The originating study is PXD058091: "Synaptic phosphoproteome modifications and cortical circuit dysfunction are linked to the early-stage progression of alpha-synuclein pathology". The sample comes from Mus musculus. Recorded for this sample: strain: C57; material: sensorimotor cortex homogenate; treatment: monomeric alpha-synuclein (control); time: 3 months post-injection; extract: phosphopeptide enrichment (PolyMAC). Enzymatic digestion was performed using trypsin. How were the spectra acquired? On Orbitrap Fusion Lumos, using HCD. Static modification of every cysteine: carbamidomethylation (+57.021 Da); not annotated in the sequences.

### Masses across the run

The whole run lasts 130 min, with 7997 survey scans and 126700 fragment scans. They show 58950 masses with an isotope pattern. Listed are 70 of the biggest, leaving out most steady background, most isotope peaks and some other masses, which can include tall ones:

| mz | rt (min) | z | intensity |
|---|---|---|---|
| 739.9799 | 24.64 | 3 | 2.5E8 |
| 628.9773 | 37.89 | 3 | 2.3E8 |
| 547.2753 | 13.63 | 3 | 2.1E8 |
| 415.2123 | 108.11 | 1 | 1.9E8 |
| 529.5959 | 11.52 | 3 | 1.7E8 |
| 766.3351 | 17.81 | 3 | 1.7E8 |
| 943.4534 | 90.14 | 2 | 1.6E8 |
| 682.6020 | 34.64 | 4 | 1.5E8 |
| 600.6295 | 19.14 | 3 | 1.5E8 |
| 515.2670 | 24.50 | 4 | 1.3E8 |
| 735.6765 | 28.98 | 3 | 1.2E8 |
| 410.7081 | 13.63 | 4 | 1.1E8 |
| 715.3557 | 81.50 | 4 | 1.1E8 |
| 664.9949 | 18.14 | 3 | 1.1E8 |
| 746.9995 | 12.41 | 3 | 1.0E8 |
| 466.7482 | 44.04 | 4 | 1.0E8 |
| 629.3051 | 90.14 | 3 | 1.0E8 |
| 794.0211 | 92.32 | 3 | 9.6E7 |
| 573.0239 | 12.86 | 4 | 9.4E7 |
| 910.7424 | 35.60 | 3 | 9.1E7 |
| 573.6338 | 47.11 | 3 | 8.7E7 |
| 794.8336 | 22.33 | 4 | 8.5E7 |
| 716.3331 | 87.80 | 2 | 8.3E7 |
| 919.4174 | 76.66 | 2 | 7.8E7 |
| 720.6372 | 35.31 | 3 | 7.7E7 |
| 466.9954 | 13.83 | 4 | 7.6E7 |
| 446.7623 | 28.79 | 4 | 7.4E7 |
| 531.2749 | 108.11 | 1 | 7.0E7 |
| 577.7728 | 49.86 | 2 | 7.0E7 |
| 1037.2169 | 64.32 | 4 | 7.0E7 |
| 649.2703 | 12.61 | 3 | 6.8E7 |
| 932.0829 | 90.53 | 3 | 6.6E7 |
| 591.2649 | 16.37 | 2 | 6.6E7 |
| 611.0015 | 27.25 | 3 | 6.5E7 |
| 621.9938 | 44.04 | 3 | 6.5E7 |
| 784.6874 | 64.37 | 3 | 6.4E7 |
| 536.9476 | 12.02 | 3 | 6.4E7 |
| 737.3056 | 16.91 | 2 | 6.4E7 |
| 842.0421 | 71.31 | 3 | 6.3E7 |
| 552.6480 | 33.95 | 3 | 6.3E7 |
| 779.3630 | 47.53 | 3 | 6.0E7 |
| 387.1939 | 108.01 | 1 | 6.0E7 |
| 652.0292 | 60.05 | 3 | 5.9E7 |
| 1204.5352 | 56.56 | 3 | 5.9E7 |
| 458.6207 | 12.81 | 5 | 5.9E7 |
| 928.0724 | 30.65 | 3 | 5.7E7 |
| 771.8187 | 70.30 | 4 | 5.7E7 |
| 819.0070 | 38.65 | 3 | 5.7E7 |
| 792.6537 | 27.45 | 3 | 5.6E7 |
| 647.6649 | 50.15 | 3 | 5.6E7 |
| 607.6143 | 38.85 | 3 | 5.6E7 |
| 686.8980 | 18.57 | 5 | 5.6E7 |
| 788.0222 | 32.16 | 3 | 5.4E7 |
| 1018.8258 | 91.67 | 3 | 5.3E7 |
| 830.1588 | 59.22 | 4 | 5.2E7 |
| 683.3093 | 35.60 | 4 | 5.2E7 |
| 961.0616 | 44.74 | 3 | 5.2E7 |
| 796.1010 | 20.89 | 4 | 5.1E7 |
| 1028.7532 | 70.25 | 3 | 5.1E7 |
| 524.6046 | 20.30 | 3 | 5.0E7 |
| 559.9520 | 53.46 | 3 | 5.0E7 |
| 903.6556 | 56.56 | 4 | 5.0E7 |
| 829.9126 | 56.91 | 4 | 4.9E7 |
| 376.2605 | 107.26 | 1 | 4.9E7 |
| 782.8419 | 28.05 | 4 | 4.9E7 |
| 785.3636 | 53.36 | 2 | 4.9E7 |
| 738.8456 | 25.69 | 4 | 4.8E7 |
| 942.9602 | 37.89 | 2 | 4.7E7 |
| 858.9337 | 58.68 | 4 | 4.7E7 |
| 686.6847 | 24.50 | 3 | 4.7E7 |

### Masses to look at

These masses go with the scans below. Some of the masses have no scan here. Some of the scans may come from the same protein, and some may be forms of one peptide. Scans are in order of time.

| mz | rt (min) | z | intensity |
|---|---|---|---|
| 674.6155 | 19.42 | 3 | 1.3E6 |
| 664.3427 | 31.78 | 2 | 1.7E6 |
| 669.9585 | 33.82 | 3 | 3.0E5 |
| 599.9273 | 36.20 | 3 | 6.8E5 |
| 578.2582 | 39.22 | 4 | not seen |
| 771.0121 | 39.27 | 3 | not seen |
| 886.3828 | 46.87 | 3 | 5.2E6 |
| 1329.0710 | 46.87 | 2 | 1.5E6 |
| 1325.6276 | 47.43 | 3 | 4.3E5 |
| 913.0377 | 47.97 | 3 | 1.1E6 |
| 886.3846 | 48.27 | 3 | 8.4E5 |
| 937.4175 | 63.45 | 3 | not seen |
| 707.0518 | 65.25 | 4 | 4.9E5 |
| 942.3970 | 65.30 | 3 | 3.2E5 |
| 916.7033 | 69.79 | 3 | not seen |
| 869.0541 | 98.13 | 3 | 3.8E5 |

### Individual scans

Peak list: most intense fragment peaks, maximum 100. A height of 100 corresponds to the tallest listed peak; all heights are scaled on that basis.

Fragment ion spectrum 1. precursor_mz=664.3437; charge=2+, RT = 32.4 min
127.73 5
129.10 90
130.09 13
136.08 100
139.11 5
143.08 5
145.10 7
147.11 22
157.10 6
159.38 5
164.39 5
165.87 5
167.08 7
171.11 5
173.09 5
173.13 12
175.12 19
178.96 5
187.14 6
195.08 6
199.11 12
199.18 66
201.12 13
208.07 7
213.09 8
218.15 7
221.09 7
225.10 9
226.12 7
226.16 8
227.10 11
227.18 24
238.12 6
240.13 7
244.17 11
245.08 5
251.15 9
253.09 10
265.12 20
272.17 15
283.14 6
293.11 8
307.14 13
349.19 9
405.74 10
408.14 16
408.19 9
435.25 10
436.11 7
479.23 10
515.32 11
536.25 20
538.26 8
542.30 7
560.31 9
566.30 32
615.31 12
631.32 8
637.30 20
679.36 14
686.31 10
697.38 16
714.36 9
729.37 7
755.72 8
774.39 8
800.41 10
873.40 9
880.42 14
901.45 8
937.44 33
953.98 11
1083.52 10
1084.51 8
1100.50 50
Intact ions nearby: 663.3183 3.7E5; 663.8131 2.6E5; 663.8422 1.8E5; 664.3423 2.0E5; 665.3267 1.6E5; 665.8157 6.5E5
Labelled peaks:
m/z 147.11: y1 +K
m/z 307.14: y2 +C
m/z 408.19: y3 +T
m/z 479.23: y4 +A
m/z 536.25: y5 +G
m/z 637.30: y6 +T
m/z 880.42: y9 +GSV
m/z 937.44: y10 +G
m/z 1100.50: y11 +Y
m/z 227.18: b2 +II
m/z 129.10: y1-H2O
m/z 130.09: y1-NH3
m/z 199.18: a2
m/z 136.08: immonium Y
Top hit: IIYGGSVTGATCK at M+1
Est. probability: 0.90
Alternatives: nothing close
From: Triosephosphate isomerase (Tpi1, P17751)

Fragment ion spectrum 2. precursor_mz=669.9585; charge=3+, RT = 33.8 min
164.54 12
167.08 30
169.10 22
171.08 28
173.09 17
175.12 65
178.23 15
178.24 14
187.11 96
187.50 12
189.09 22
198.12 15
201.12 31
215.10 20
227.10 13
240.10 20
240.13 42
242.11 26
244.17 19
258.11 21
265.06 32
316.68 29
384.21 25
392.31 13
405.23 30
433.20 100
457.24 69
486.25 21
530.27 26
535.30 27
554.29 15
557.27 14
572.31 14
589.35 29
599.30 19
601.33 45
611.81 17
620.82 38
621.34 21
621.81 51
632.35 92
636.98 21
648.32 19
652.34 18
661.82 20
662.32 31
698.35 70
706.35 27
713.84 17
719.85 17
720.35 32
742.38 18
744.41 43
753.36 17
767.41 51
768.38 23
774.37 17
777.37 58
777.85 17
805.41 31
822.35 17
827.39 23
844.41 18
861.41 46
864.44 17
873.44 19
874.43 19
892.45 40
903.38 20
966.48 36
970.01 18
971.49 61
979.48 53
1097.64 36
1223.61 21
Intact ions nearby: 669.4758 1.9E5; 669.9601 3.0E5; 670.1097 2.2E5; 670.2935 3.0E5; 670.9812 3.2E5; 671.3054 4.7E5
Labelled peaks:
m/z 175.12: y1 +R
m/z 405.23: y3 +MV
m/z 589.35: y5 +AI
m/z 805.41: y7 +SE
m/z 892.45: y8 +S
m/z 979.48: y9 +S
m/z 554.29: y10^2 +K
m/z 611.81: y11^2 +D
m/z 662.32: y12^2 +T
m/z 719.85: y13^2 +D
m/z 777.37: y14^2 +D
m/z 189.09: b2 +ST
m/z 874.43: y8-H2O
m/z 861.41: y16-H3PO4^2
m/z 171.08: b2-H2O
m/z 258.11: b3-H3PO4
Top hit: STS(+79.97)VDDTDKSSSEAIMVR
Est. probability: 0.90
Alternatives: nothing close
From: Cordon-bleu protein-like 1 (Cobll1, Q3UMF0)

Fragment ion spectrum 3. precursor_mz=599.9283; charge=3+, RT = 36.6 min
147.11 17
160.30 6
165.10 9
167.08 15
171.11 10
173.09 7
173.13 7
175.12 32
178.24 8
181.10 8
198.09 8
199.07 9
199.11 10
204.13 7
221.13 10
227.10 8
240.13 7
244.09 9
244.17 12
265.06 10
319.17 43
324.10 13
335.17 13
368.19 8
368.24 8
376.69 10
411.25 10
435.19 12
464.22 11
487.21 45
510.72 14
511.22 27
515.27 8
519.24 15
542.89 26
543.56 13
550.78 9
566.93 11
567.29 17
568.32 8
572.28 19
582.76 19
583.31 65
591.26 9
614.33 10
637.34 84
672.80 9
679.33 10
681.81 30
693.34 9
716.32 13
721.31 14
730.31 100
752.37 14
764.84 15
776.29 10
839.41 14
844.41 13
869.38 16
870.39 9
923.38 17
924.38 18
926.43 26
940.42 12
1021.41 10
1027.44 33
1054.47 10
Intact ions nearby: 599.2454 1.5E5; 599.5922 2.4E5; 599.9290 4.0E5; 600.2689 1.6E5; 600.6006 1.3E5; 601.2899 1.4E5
Labelled peaks:
m/z 175.12: y1 +R
m/z 411.25: y3 +HV
m/z 637.34: y5 +PE
m/z 319.17: y5^2
m/z 752.37: y6 +D
m/z 376.69: y6^2
m/z 839.41: y7 +S
m/z 926.43: y8 +S
m/z 519.24: y9-NH3^2
m/z 198.09: b2-H2O
m/z 199.07: b2-NH3
Top hit: QSSLT(+79.97)FQSSDPEHVR
Est. probability: 0.40
Alternatives: QSS(+79.97)LTFQSSDPEHVR (confidence 0.40); QS(+79.97)SLTFQSSDPEHVR (confidence 0.05)
Same sequence; the site is what is uncertain.
From: Cordon-bleu protein-like 1 (Cobll1, Q3UMF0)

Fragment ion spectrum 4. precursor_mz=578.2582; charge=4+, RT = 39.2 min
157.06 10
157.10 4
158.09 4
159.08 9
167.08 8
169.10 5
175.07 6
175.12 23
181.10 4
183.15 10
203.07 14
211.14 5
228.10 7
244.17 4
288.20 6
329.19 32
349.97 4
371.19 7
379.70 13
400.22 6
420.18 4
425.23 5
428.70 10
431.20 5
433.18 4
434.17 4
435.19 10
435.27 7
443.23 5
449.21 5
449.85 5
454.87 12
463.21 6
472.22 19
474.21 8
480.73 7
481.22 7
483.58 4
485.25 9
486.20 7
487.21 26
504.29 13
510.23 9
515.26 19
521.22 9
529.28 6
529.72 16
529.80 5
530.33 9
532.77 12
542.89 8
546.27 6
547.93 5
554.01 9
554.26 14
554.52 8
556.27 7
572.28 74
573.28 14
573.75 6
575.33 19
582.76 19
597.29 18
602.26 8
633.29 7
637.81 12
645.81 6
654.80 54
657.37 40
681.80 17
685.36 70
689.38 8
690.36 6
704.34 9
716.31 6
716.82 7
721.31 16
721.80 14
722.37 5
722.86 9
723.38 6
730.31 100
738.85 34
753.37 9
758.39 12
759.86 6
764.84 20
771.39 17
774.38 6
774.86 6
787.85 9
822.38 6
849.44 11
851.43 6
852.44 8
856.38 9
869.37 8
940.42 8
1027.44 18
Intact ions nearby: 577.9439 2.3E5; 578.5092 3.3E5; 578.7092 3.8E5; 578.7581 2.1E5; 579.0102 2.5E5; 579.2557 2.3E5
Labelled peaks:
m/z 175.12: y1 +R
m/z 485.25: y3 +FY
m/z 572.28: y4 +S
m/z 869.37: y6 +HC
m/z 435.19: y6^2
m/z 940.42: y7 +A
m/z 1027.44: y8 +S
m/z 582.76: y9^2 +H
m/z 633.29: y10^2 +T
m/z 681.80: y11^2 +P
m/z 454.87: y11^3
m/z 542.89: y13^3 +PS(+79.97)
m/z 400.22: b4
m/z 481.22: b14^3
m/z 158.09: y1-NH3
m/z 716.31: y12-H3PO4^2
m/z 764.84: y13-H3PO4^2
m/z 554.26: b6-NH3
m/z 573.75: precursor-H2O^4
m/z 716.82: y12-H3PO4^2+i
Top hit: GSRVNGLPS(+79.97)PTHSAHCSFYR
Est. probability: 0.90
Alternatives: nothing close
From: Serine/threonine-protein kinase DCLK1 (Dclk1, Q9JLM8)

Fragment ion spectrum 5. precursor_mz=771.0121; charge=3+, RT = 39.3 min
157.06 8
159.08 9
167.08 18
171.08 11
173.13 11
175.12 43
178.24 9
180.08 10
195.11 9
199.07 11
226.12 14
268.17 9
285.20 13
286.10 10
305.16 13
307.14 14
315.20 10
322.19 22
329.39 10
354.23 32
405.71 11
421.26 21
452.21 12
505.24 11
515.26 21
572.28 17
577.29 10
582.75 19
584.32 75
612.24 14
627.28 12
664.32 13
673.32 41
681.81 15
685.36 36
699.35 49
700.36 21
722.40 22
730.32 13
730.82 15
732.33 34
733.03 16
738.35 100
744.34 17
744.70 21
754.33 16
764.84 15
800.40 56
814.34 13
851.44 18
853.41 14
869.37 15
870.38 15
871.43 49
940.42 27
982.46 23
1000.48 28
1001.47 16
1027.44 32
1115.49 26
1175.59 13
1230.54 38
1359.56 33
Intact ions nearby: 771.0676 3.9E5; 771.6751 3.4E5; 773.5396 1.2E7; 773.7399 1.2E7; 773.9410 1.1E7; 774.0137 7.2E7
Relative to scan 4, the neutral mass is about 1.01 Da heavier. Recurring here: scan 4's y1, y6, y8, y9^2 and y11^2.
Labelled peaks:
m/z 175.12: y1 +R
m/z 869.37: y6
m/z 1027.44: y8 +SA
m/z 582.75: y9^2 +H
m/z 681.81: y11^2 +PT
m/z 515.26: b5
m/z 572.28: b6 +G
m/z 685.36: b7 +L
m/z 870.38: b16^2
m/z 764.84: y13-H3PO4^2
m/z 851.44: b9-H3PO4
m/z 738.35: precursor-H3PO4^3
Top hit: GSRVN(+0.98)GLPS(+79.97)PTHSAHCSFYR
Est. probability: 0.90
Alternatives: nothing close
From: Serine/threonine-protein kinase DCLK1 (Dclk1, Q9JLM8)

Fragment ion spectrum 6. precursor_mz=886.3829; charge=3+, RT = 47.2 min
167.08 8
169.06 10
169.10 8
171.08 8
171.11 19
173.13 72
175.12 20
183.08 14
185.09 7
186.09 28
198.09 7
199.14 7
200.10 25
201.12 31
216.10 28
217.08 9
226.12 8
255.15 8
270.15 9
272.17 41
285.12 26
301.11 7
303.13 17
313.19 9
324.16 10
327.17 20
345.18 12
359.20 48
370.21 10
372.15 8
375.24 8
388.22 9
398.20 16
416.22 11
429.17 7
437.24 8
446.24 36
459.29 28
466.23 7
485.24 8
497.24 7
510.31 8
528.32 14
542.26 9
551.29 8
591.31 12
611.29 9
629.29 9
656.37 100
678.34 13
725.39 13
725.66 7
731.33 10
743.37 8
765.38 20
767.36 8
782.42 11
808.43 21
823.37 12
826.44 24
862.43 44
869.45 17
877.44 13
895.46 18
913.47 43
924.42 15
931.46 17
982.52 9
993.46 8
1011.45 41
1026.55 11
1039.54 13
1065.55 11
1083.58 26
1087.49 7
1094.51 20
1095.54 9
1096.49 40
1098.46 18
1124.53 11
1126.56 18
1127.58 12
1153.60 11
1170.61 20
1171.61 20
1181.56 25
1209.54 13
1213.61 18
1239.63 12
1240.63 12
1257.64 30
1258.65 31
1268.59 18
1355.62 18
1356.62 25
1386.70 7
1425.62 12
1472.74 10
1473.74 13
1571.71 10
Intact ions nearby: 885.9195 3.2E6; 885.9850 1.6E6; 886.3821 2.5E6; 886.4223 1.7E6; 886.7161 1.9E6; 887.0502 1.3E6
Labelled peaks:
m/z 175.12: y1 +R
m/z 375.24: y3 +TV
m/z 591.31: y5 +SE
m/z 678.34: y6 +S
m/z 765.38: y7 +S
m/z 862.43: y8 +P
m/z 200.10: b2 +AQ
m/z 931.46: y9-H3PO4
m/z 466.23: y9-H3PO4^2
m/z 1094.51: y10-H3PO4
m/z 1209.54: y11-H3PO4
m/z 1425.62: y13-H3PO4
m/z 1096.49: y20-H3PO4^2
m/z 183.08: b2-NH3
Top hit: AQPAPPELNSESEDYS(+79.97)PSSSETVR
Est. probability: 0.99
Alternatives: nothing close
From: Serine/threonine-protein kinase DCLK1 (Dclk1, Q9JLM8)

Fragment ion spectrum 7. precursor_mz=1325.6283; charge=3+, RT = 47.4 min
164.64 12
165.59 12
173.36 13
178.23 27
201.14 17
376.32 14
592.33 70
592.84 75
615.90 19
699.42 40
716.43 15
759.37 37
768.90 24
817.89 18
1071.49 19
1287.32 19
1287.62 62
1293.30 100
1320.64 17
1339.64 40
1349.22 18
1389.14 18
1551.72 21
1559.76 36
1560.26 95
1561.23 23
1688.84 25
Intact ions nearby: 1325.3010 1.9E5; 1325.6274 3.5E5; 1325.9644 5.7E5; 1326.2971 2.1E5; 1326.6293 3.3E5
Labelled peaks:
m/z 699.42: y7
m/z 592.33: y12^2
m/z 1339.64: y28^2
m/z 1559.76: y32^2
m/z 759.37: b7
m/z 1071.49: b10 +PSQ
m/z 592.84: y12^2+i
m/z 1560.26: y32^2+i
Top hit: KANSTQEPSQQPASSGASPLSASEGPES(+79.97)PGSSRPSVAGLR at M+1
Est. probability: 0.20
Alternatives: KANSTQEPSQQPASSGAS(+79.97)PLSASEGPESPGSSRPSVAGLR at M+1 (confidence 0.10); KANSTQEPS(+79.97)QQPASSGASPLSASEGPESPGSSRPSVAGLR at M+1 (confidence 0.05); KANSTQEPSQQPASSGASPLSAS(+79.97)EGPESPGSSRPSVAGLR at M+1 (confidence 0.05)
Same sequence; the site is what is uncertain.
From: PDZ and LIM domain protein 5 (Pdlim5, Q8CI51), if the peptide is right

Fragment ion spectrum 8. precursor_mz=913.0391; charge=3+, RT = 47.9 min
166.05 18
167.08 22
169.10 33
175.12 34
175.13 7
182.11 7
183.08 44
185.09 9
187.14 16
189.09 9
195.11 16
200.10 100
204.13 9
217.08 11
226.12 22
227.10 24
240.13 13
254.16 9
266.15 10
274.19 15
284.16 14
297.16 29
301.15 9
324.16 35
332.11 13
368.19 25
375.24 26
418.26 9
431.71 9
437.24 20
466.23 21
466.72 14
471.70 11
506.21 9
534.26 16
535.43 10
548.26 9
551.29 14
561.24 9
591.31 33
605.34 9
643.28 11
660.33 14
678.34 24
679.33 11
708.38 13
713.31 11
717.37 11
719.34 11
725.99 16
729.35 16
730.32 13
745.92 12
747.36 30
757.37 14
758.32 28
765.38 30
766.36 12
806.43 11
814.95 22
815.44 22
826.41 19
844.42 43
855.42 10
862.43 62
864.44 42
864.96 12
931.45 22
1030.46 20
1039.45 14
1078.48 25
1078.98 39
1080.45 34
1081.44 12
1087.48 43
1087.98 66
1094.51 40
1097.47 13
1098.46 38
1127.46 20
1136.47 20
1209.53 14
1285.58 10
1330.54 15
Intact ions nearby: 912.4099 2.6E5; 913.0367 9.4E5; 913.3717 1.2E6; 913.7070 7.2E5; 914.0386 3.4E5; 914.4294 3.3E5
Against scan 6, this peptide measures about 79.97 Da heavier. Recurring here: that scan's b2, y1, y3, y5, y6, y7 and y8.
Labelled peaks:
m/z 175.12: y1 +R
m/z 274.19: y2 +V
m/z 375.24: y3 +T
m/z 591.31: y5 +SE
m/z 678.34: y6 +S
m/z 765.38: y7 +S
m/z 862.43: y8 +P
m/z 200.10: b2 +AQ
m/z 297.16: b3 +P
m/z 368.19: b4 +A
m/z 660.33: y6-H2O
m/z 747.36: y7-H2O
m/z 844.42: y8-H2O
m/z 931.45: y9-H3PO4
m/z 466.23: y9-H3PO4^2
m/z 506.21: y9-H2O^2
m/z 1094.51: y10-H3PO4
m/z 1209.53: y11-H3PO4
m/z 713.31: y13-H3PO4^2
m/z 1136.47: y20-H3PO4^2
m/z 183.08: b2-NH3
m/z 266.15: internal-PAP
m/z 324.16: internal-PPE
m/z 332.11: internal-SED
m/z 437.24: internal-PPEL
m/z 551.29: internal-PPELN
Top hit: AQPAPPELNS(+79.97)ESEDYS(+79.97)PSSSETVR
Est. probability: 0.75
Alternatives: AQPAPPELNSES(+79.97)EDYS(+79.97)PSSSETVR (confidence 0.25)
Same sequence; the site is what is uncertain.
From: Serine/threonine-protein kinase DCLK1 (Dclk1, Q9JLM8)

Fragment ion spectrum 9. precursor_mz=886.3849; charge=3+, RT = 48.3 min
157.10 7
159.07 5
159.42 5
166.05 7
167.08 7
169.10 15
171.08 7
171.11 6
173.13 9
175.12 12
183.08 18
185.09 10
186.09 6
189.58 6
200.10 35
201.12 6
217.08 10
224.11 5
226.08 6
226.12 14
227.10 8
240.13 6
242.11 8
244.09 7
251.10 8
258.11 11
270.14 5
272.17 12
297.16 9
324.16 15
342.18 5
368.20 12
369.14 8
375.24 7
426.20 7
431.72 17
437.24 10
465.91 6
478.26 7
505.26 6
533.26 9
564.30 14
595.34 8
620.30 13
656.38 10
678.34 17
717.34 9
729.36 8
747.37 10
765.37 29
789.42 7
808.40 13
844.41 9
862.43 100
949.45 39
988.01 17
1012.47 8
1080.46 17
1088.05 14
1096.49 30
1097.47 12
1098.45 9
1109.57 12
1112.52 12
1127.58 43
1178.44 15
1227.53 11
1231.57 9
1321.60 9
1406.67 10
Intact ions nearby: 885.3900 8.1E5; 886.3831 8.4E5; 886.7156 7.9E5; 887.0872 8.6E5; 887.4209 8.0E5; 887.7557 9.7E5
Labelled peaks:
m/z 175.12: y1 +R
m/z 375.24: y3 +TV
m/z 678.34: y6 +SSE
m/z 765.37: y7 +S
m/z 862.43: y8 +P
m/z 431.72: y8^2
m/z 949.45: y9 +S
m/z 1112.52: y10 +Y
m/z 200.10: b2 +AQ
m/z 297.16: b3 +P
m/z 368.20: b4 +A
m/z 747.37: y7-H2O
m/z 844.41: y8-H2O
m/z 1096.49: y20-H3PO4^2
m/z 183.08: b2-NH3
m/z 157.10: internal-SP-CO
m/z 167.08: internal-SP-H2O
m/z 169.10: internal-PA
m/z 173.13: internal-TV-CO
m/z 185.09: internal-SP
m/z 201.12: internal-TV
m/z 217.08: internal-ES
m/z 226.12: internal-QP
m/z 227.10: internal-PE
m/z 251.10: internal-YS
m/z 324.16: internal-PPE
m/z 437.24: internal-PPEL
Top hit: AQPAPPELNS(+79.97)ESEDYSPSSSETVR
Est. probability: 0.45
Alternatives: AQPAPPELNSES(+79.97)EDYSPSSSETVR (confidence 0.45)
Same sequence; the site is what is uncertain.
From: Serine/threonine-protein kinase DCLK1 (Dclk1, Q9JLM8)

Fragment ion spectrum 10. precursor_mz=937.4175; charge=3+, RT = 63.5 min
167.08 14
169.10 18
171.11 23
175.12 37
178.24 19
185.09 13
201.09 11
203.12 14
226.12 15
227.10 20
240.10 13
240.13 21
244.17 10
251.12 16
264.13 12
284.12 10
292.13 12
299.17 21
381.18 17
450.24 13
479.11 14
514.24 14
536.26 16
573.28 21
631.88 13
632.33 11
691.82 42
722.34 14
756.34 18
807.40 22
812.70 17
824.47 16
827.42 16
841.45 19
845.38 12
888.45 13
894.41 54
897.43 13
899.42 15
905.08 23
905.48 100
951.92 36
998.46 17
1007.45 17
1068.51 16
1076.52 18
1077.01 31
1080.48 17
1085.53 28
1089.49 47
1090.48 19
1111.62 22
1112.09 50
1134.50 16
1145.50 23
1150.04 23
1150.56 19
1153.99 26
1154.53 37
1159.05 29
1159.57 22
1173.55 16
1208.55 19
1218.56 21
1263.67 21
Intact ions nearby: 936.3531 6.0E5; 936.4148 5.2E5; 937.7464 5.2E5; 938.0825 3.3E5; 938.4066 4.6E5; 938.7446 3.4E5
Labelled peaks: none
Top hit: no reliable match

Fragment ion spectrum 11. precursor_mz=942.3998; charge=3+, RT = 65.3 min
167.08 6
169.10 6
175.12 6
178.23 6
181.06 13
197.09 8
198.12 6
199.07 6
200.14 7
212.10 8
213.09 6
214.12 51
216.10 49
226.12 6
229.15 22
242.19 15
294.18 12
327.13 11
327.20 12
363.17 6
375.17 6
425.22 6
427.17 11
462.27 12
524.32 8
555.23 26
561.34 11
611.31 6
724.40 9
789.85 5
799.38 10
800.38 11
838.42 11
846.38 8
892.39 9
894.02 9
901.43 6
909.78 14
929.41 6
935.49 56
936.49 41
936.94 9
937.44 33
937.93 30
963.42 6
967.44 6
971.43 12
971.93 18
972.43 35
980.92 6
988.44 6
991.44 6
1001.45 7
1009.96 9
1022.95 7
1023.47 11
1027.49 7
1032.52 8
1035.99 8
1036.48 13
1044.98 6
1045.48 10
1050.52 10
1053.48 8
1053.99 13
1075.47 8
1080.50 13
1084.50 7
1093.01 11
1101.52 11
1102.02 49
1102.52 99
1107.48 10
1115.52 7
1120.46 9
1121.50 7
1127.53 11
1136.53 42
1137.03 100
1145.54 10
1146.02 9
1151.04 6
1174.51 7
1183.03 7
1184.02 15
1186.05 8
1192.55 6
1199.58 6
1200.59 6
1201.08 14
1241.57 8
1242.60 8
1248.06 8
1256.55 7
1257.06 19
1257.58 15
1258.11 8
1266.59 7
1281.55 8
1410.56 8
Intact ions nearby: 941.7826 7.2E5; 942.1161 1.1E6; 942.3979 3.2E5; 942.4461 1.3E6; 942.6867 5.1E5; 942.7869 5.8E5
Labelled peaks:
m/z 294.18: y2 +FK
m/z 425.22: y3 +M
m/z 611.31: y4 +W
m/z 799.38: y6 +ST
m/z 1023.47: y8 +SH
m/z 1281.55: y10 +EE
m/z 972.43: y15^2
m/z 216.10: b2 +SQ
m/z 363.17: b3 +F
m/z 963.42: y15-H2O^2
m/z 1183.03: y20-H3PO4^2
m/z 1256.55: y21-H3PO4^2
m/z 199.07: b2-NH3
m/z 1107.48: b10-H3PO4
Top hit: SQFSESESRS(+79.97)PLEEESHSTWMFK
Est. probability: 0.45
Alternatives: SQFS(+79.97)ESESRSPLEEESHSTWMFK (confidence 0.20); SQFSES(+79.97)ESRSPLEEESHSTWMFK (confidence 0.15); SQFSESES(+79.97)RSPLEEESHSTWMFK (confidence 0.10)
Same sequence; the site is what is uncertain.
From: Uncharacterized protein KIAA1671 (Kiaa1671, Q8BRV5)

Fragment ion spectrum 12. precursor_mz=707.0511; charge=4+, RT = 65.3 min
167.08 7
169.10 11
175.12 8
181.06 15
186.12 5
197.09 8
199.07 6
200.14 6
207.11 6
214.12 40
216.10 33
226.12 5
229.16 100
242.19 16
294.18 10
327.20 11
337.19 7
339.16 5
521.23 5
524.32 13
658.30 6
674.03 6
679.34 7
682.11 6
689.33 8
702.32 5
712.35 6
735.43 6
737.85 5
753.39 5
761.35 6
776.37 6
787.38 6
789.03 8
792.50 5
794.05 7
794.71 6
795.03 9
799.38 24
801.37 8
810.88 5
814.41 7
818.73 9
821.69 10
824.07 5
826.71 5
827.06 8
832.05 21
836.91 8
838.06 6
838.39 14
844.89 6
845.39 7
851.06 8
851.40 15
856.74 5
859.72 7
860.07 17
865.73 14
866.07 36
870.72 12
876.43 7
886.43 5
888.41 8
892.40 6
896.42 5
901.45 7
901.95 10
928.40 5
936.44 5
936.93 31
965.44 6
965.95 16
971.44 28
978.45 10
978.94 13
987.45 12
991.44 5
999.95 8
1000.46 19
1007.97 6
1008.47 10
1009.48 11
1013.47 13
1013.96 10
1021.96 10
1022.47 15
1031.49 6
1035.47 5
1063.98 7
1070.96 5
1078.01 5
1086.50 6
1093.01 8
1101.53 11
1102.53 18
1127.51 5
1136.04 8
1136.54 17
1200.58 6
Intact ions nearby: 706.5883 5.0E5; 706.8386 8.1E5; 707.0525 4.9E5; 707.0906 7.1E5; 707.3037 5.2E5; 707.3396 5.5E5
Labelled peaks:
m/z 294.18: y2 +FK
m/z 712.35: y5 +TWM
m/z 799.38: y6 +S
m/z 936.44: y7 +H
m/z 810.88: y13^2
m/z 821.69: y20^3
m/z 870.72: y21^3 +F
m/z 216.10: b2 +SQ
m/z 845.39: y14-H3PO4^2
m/z 1031.49: y17-H3PO4^2
m/z 199.07: b2-NH3
Top hit: SQFSESESRS(+79.97)PLEEESHSTWMFK
Est. probability: 0.65
Alternatives: SQFS(+79.97)ESESRSPLEEESHSTWMFK (confidence 0.10); SQFSESES(+79.97)RSPLEEESHSTWMFK (confidence 0.05); SQFSESESRSPLEEES(+79.97)HSTWMFK (confidence 0.05)
Same sequence; the site is what is uncertain.
From: Uncharacterized protein KIAA1671 (Kiaa1671, Q8BRV5)

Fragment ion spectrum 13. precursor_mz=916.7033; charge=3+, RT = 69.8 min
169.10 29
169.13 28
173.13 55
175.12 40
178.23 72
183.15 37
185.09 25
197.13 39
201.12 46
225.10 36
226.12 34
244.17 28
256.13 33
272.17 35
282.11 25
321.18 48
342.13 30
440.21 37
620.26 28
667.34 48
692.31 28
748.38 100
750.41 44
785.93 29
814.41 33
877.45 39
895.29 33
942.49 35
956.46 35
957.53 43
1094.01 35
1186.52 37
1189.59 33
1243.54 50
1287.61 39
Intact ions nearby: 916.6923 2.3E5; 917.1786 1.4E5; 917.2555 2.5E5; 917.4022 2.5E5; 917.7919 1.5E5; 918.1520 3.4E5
Labelled peaks:
m/z 321.18: y3 +SSK
m/z 956.46: y8
m/z 201.12: b2 +SL
m/z 667.34: b6
m/z 814.41: b7 +F
m/z 1186.52: b10 +QDE
m/z 895.29: y14-NH3^2
m/z 173.13: a2
Top hit: SLLSHEFQDET(+79.97)DT(+79.97)EEETLYSSK
Est. probability: 0.30
Alternatives: SLLSHEFQDETDT(+79.97)EEET(+79.97)LYSSK (confidence 0.30); SLLSHEFQDETDTEEET(+79.97)LY(+79.97)SSK (confidence 0.15)
Same sequence; the site is what is uncertain.
From: Carboxypeptidase D (Cpd, O89001), if the peptide is right

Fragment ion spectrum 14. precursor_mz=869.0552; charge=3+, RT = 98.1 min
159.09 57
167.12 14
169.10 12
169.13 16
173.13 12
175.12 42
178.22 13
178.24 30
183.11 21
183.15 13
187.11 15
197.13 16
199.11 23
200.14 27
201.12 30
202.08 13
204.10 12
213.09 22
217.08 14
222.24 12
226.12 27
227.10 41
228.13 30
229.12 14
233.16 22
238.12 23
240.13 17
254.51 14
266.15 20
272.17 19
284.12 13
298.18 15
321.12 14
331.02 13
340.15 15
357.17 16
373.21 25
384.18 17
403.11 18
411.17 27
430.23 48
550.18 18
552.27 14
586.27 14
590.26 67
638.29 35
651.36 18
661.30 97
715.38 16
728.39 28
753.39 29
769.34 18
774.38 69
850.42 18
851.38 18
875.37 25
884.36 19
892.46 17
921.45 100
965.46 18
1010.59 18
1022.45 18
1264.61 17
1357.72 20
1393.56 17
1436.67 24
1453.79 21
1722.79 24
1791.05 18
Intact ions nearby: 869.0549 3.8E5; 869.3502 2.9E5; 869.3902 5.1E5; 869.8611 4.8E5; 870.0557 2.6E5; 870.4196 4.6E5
Labelled peaks:
m/z 373.21: y3 +PEK
m/z 187.11: y3^2
m/z 430.23: y4 +G
m/z 590.26: y5 +C
m/z 661.30: y6 +A
m/z 774.38: y7 +I
m/z 921.45: y8 +F
m/z 228.13: b2 +QV
m/z 875.37: b7
m/z 1022.45: b8 +F
m/z 200.14: a2
m/z 284.12: internal-GPE
m/z 403.11: internal-GDDD
Top hit: QVMCLQDFFGDDDIFIACGPEK
Est. probability: 0.90
Alternatives: nothing close
From: Serine/threonine-protein kinase DCLK1 (Dclk1, Q9JLM8)

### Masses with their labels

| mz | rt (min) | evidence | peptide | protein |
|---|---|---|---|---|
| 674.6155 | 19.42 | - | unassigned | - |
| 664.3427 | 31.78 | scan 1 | IIYGGSVTGATCK at M+1 | Tpi1 |
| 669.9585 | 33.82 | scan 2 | STS(+79.97)VDDTDKSSSEAIMVR | Cobll1 |
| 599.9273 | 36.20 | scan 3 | QSSLT(+79.97)FQSSDPEHVR (site uncertain) | Cobll1 |
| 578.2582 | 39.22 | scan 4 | GSRVNGLPS(+79.97)PTHSAHCSFYR | Dclk1 |
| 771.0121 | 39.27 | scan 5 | GSRVN(+0.98)GLPS(+79.97)PTHSAHCSFYR | Dclk1 |
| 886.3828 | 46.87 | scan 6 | AQPAPPELNSESEDYS(+79.97)PSSSETVR | Dclk1 |
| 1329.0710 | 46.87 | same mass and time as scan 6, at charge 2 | AQPAPPELNSESEDYS(+79.97)PSSSETVR | Dclk1 |
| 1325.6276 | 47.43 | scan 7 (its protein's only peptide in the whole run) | KANSTQEPSQQPASSGASPLSASEGPES(+79.97)PGSSRPSVAGLR at M+1 (only a guess) | Pdlim5, if the peptide is right (rests on one peptide) |
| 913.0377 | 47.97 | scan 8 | AQPAPPELNS(+79.97)ESEDYS(+79.97)PSSSETVR (site uncertain) | Dclk1 |
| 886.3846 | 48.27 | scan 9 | AQPAPPELNS(+79.97)ESEDYSPSSSETVR (site uncertain) | Dclk1 |
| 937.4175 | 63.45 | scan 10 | unassigned | - |
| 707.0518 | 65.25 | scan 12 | SQFSESESRS(+79.97)PLEEESHSTWMFK (site uncertain) | Kiaa1671 |
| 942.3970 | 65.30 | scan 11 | SQFSESESRS(+79.97)PLEEESHSTWMFK (site uncertain) | Kiaa1671 |
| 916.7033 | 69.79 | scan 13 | SLLSHEFQDET(+79.97)DT(+79.97)EEETLYSSK (only a guess) | Cpd, if the peptide is right |
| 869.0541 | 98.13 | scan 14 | QVMCLQDFFGDDDIFIACGPEK | Dclk1 |

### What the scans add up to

- Scans 2 and 3: 2 peptides of Cordon-bleu protein-like 1 (Cobll1, Q3UMF0). These scans cover residues 364-381 and 1213-1227 of its 1273 residues.
- Scans 4, 5, 6, 8, 9 and 14: 3 peptides of Serine/threonine-protein kinase DCLK1 (Dclk1, Q9JLM8). These scans cover residues 24-43, 241-262 and 727-750 of its 756 residues.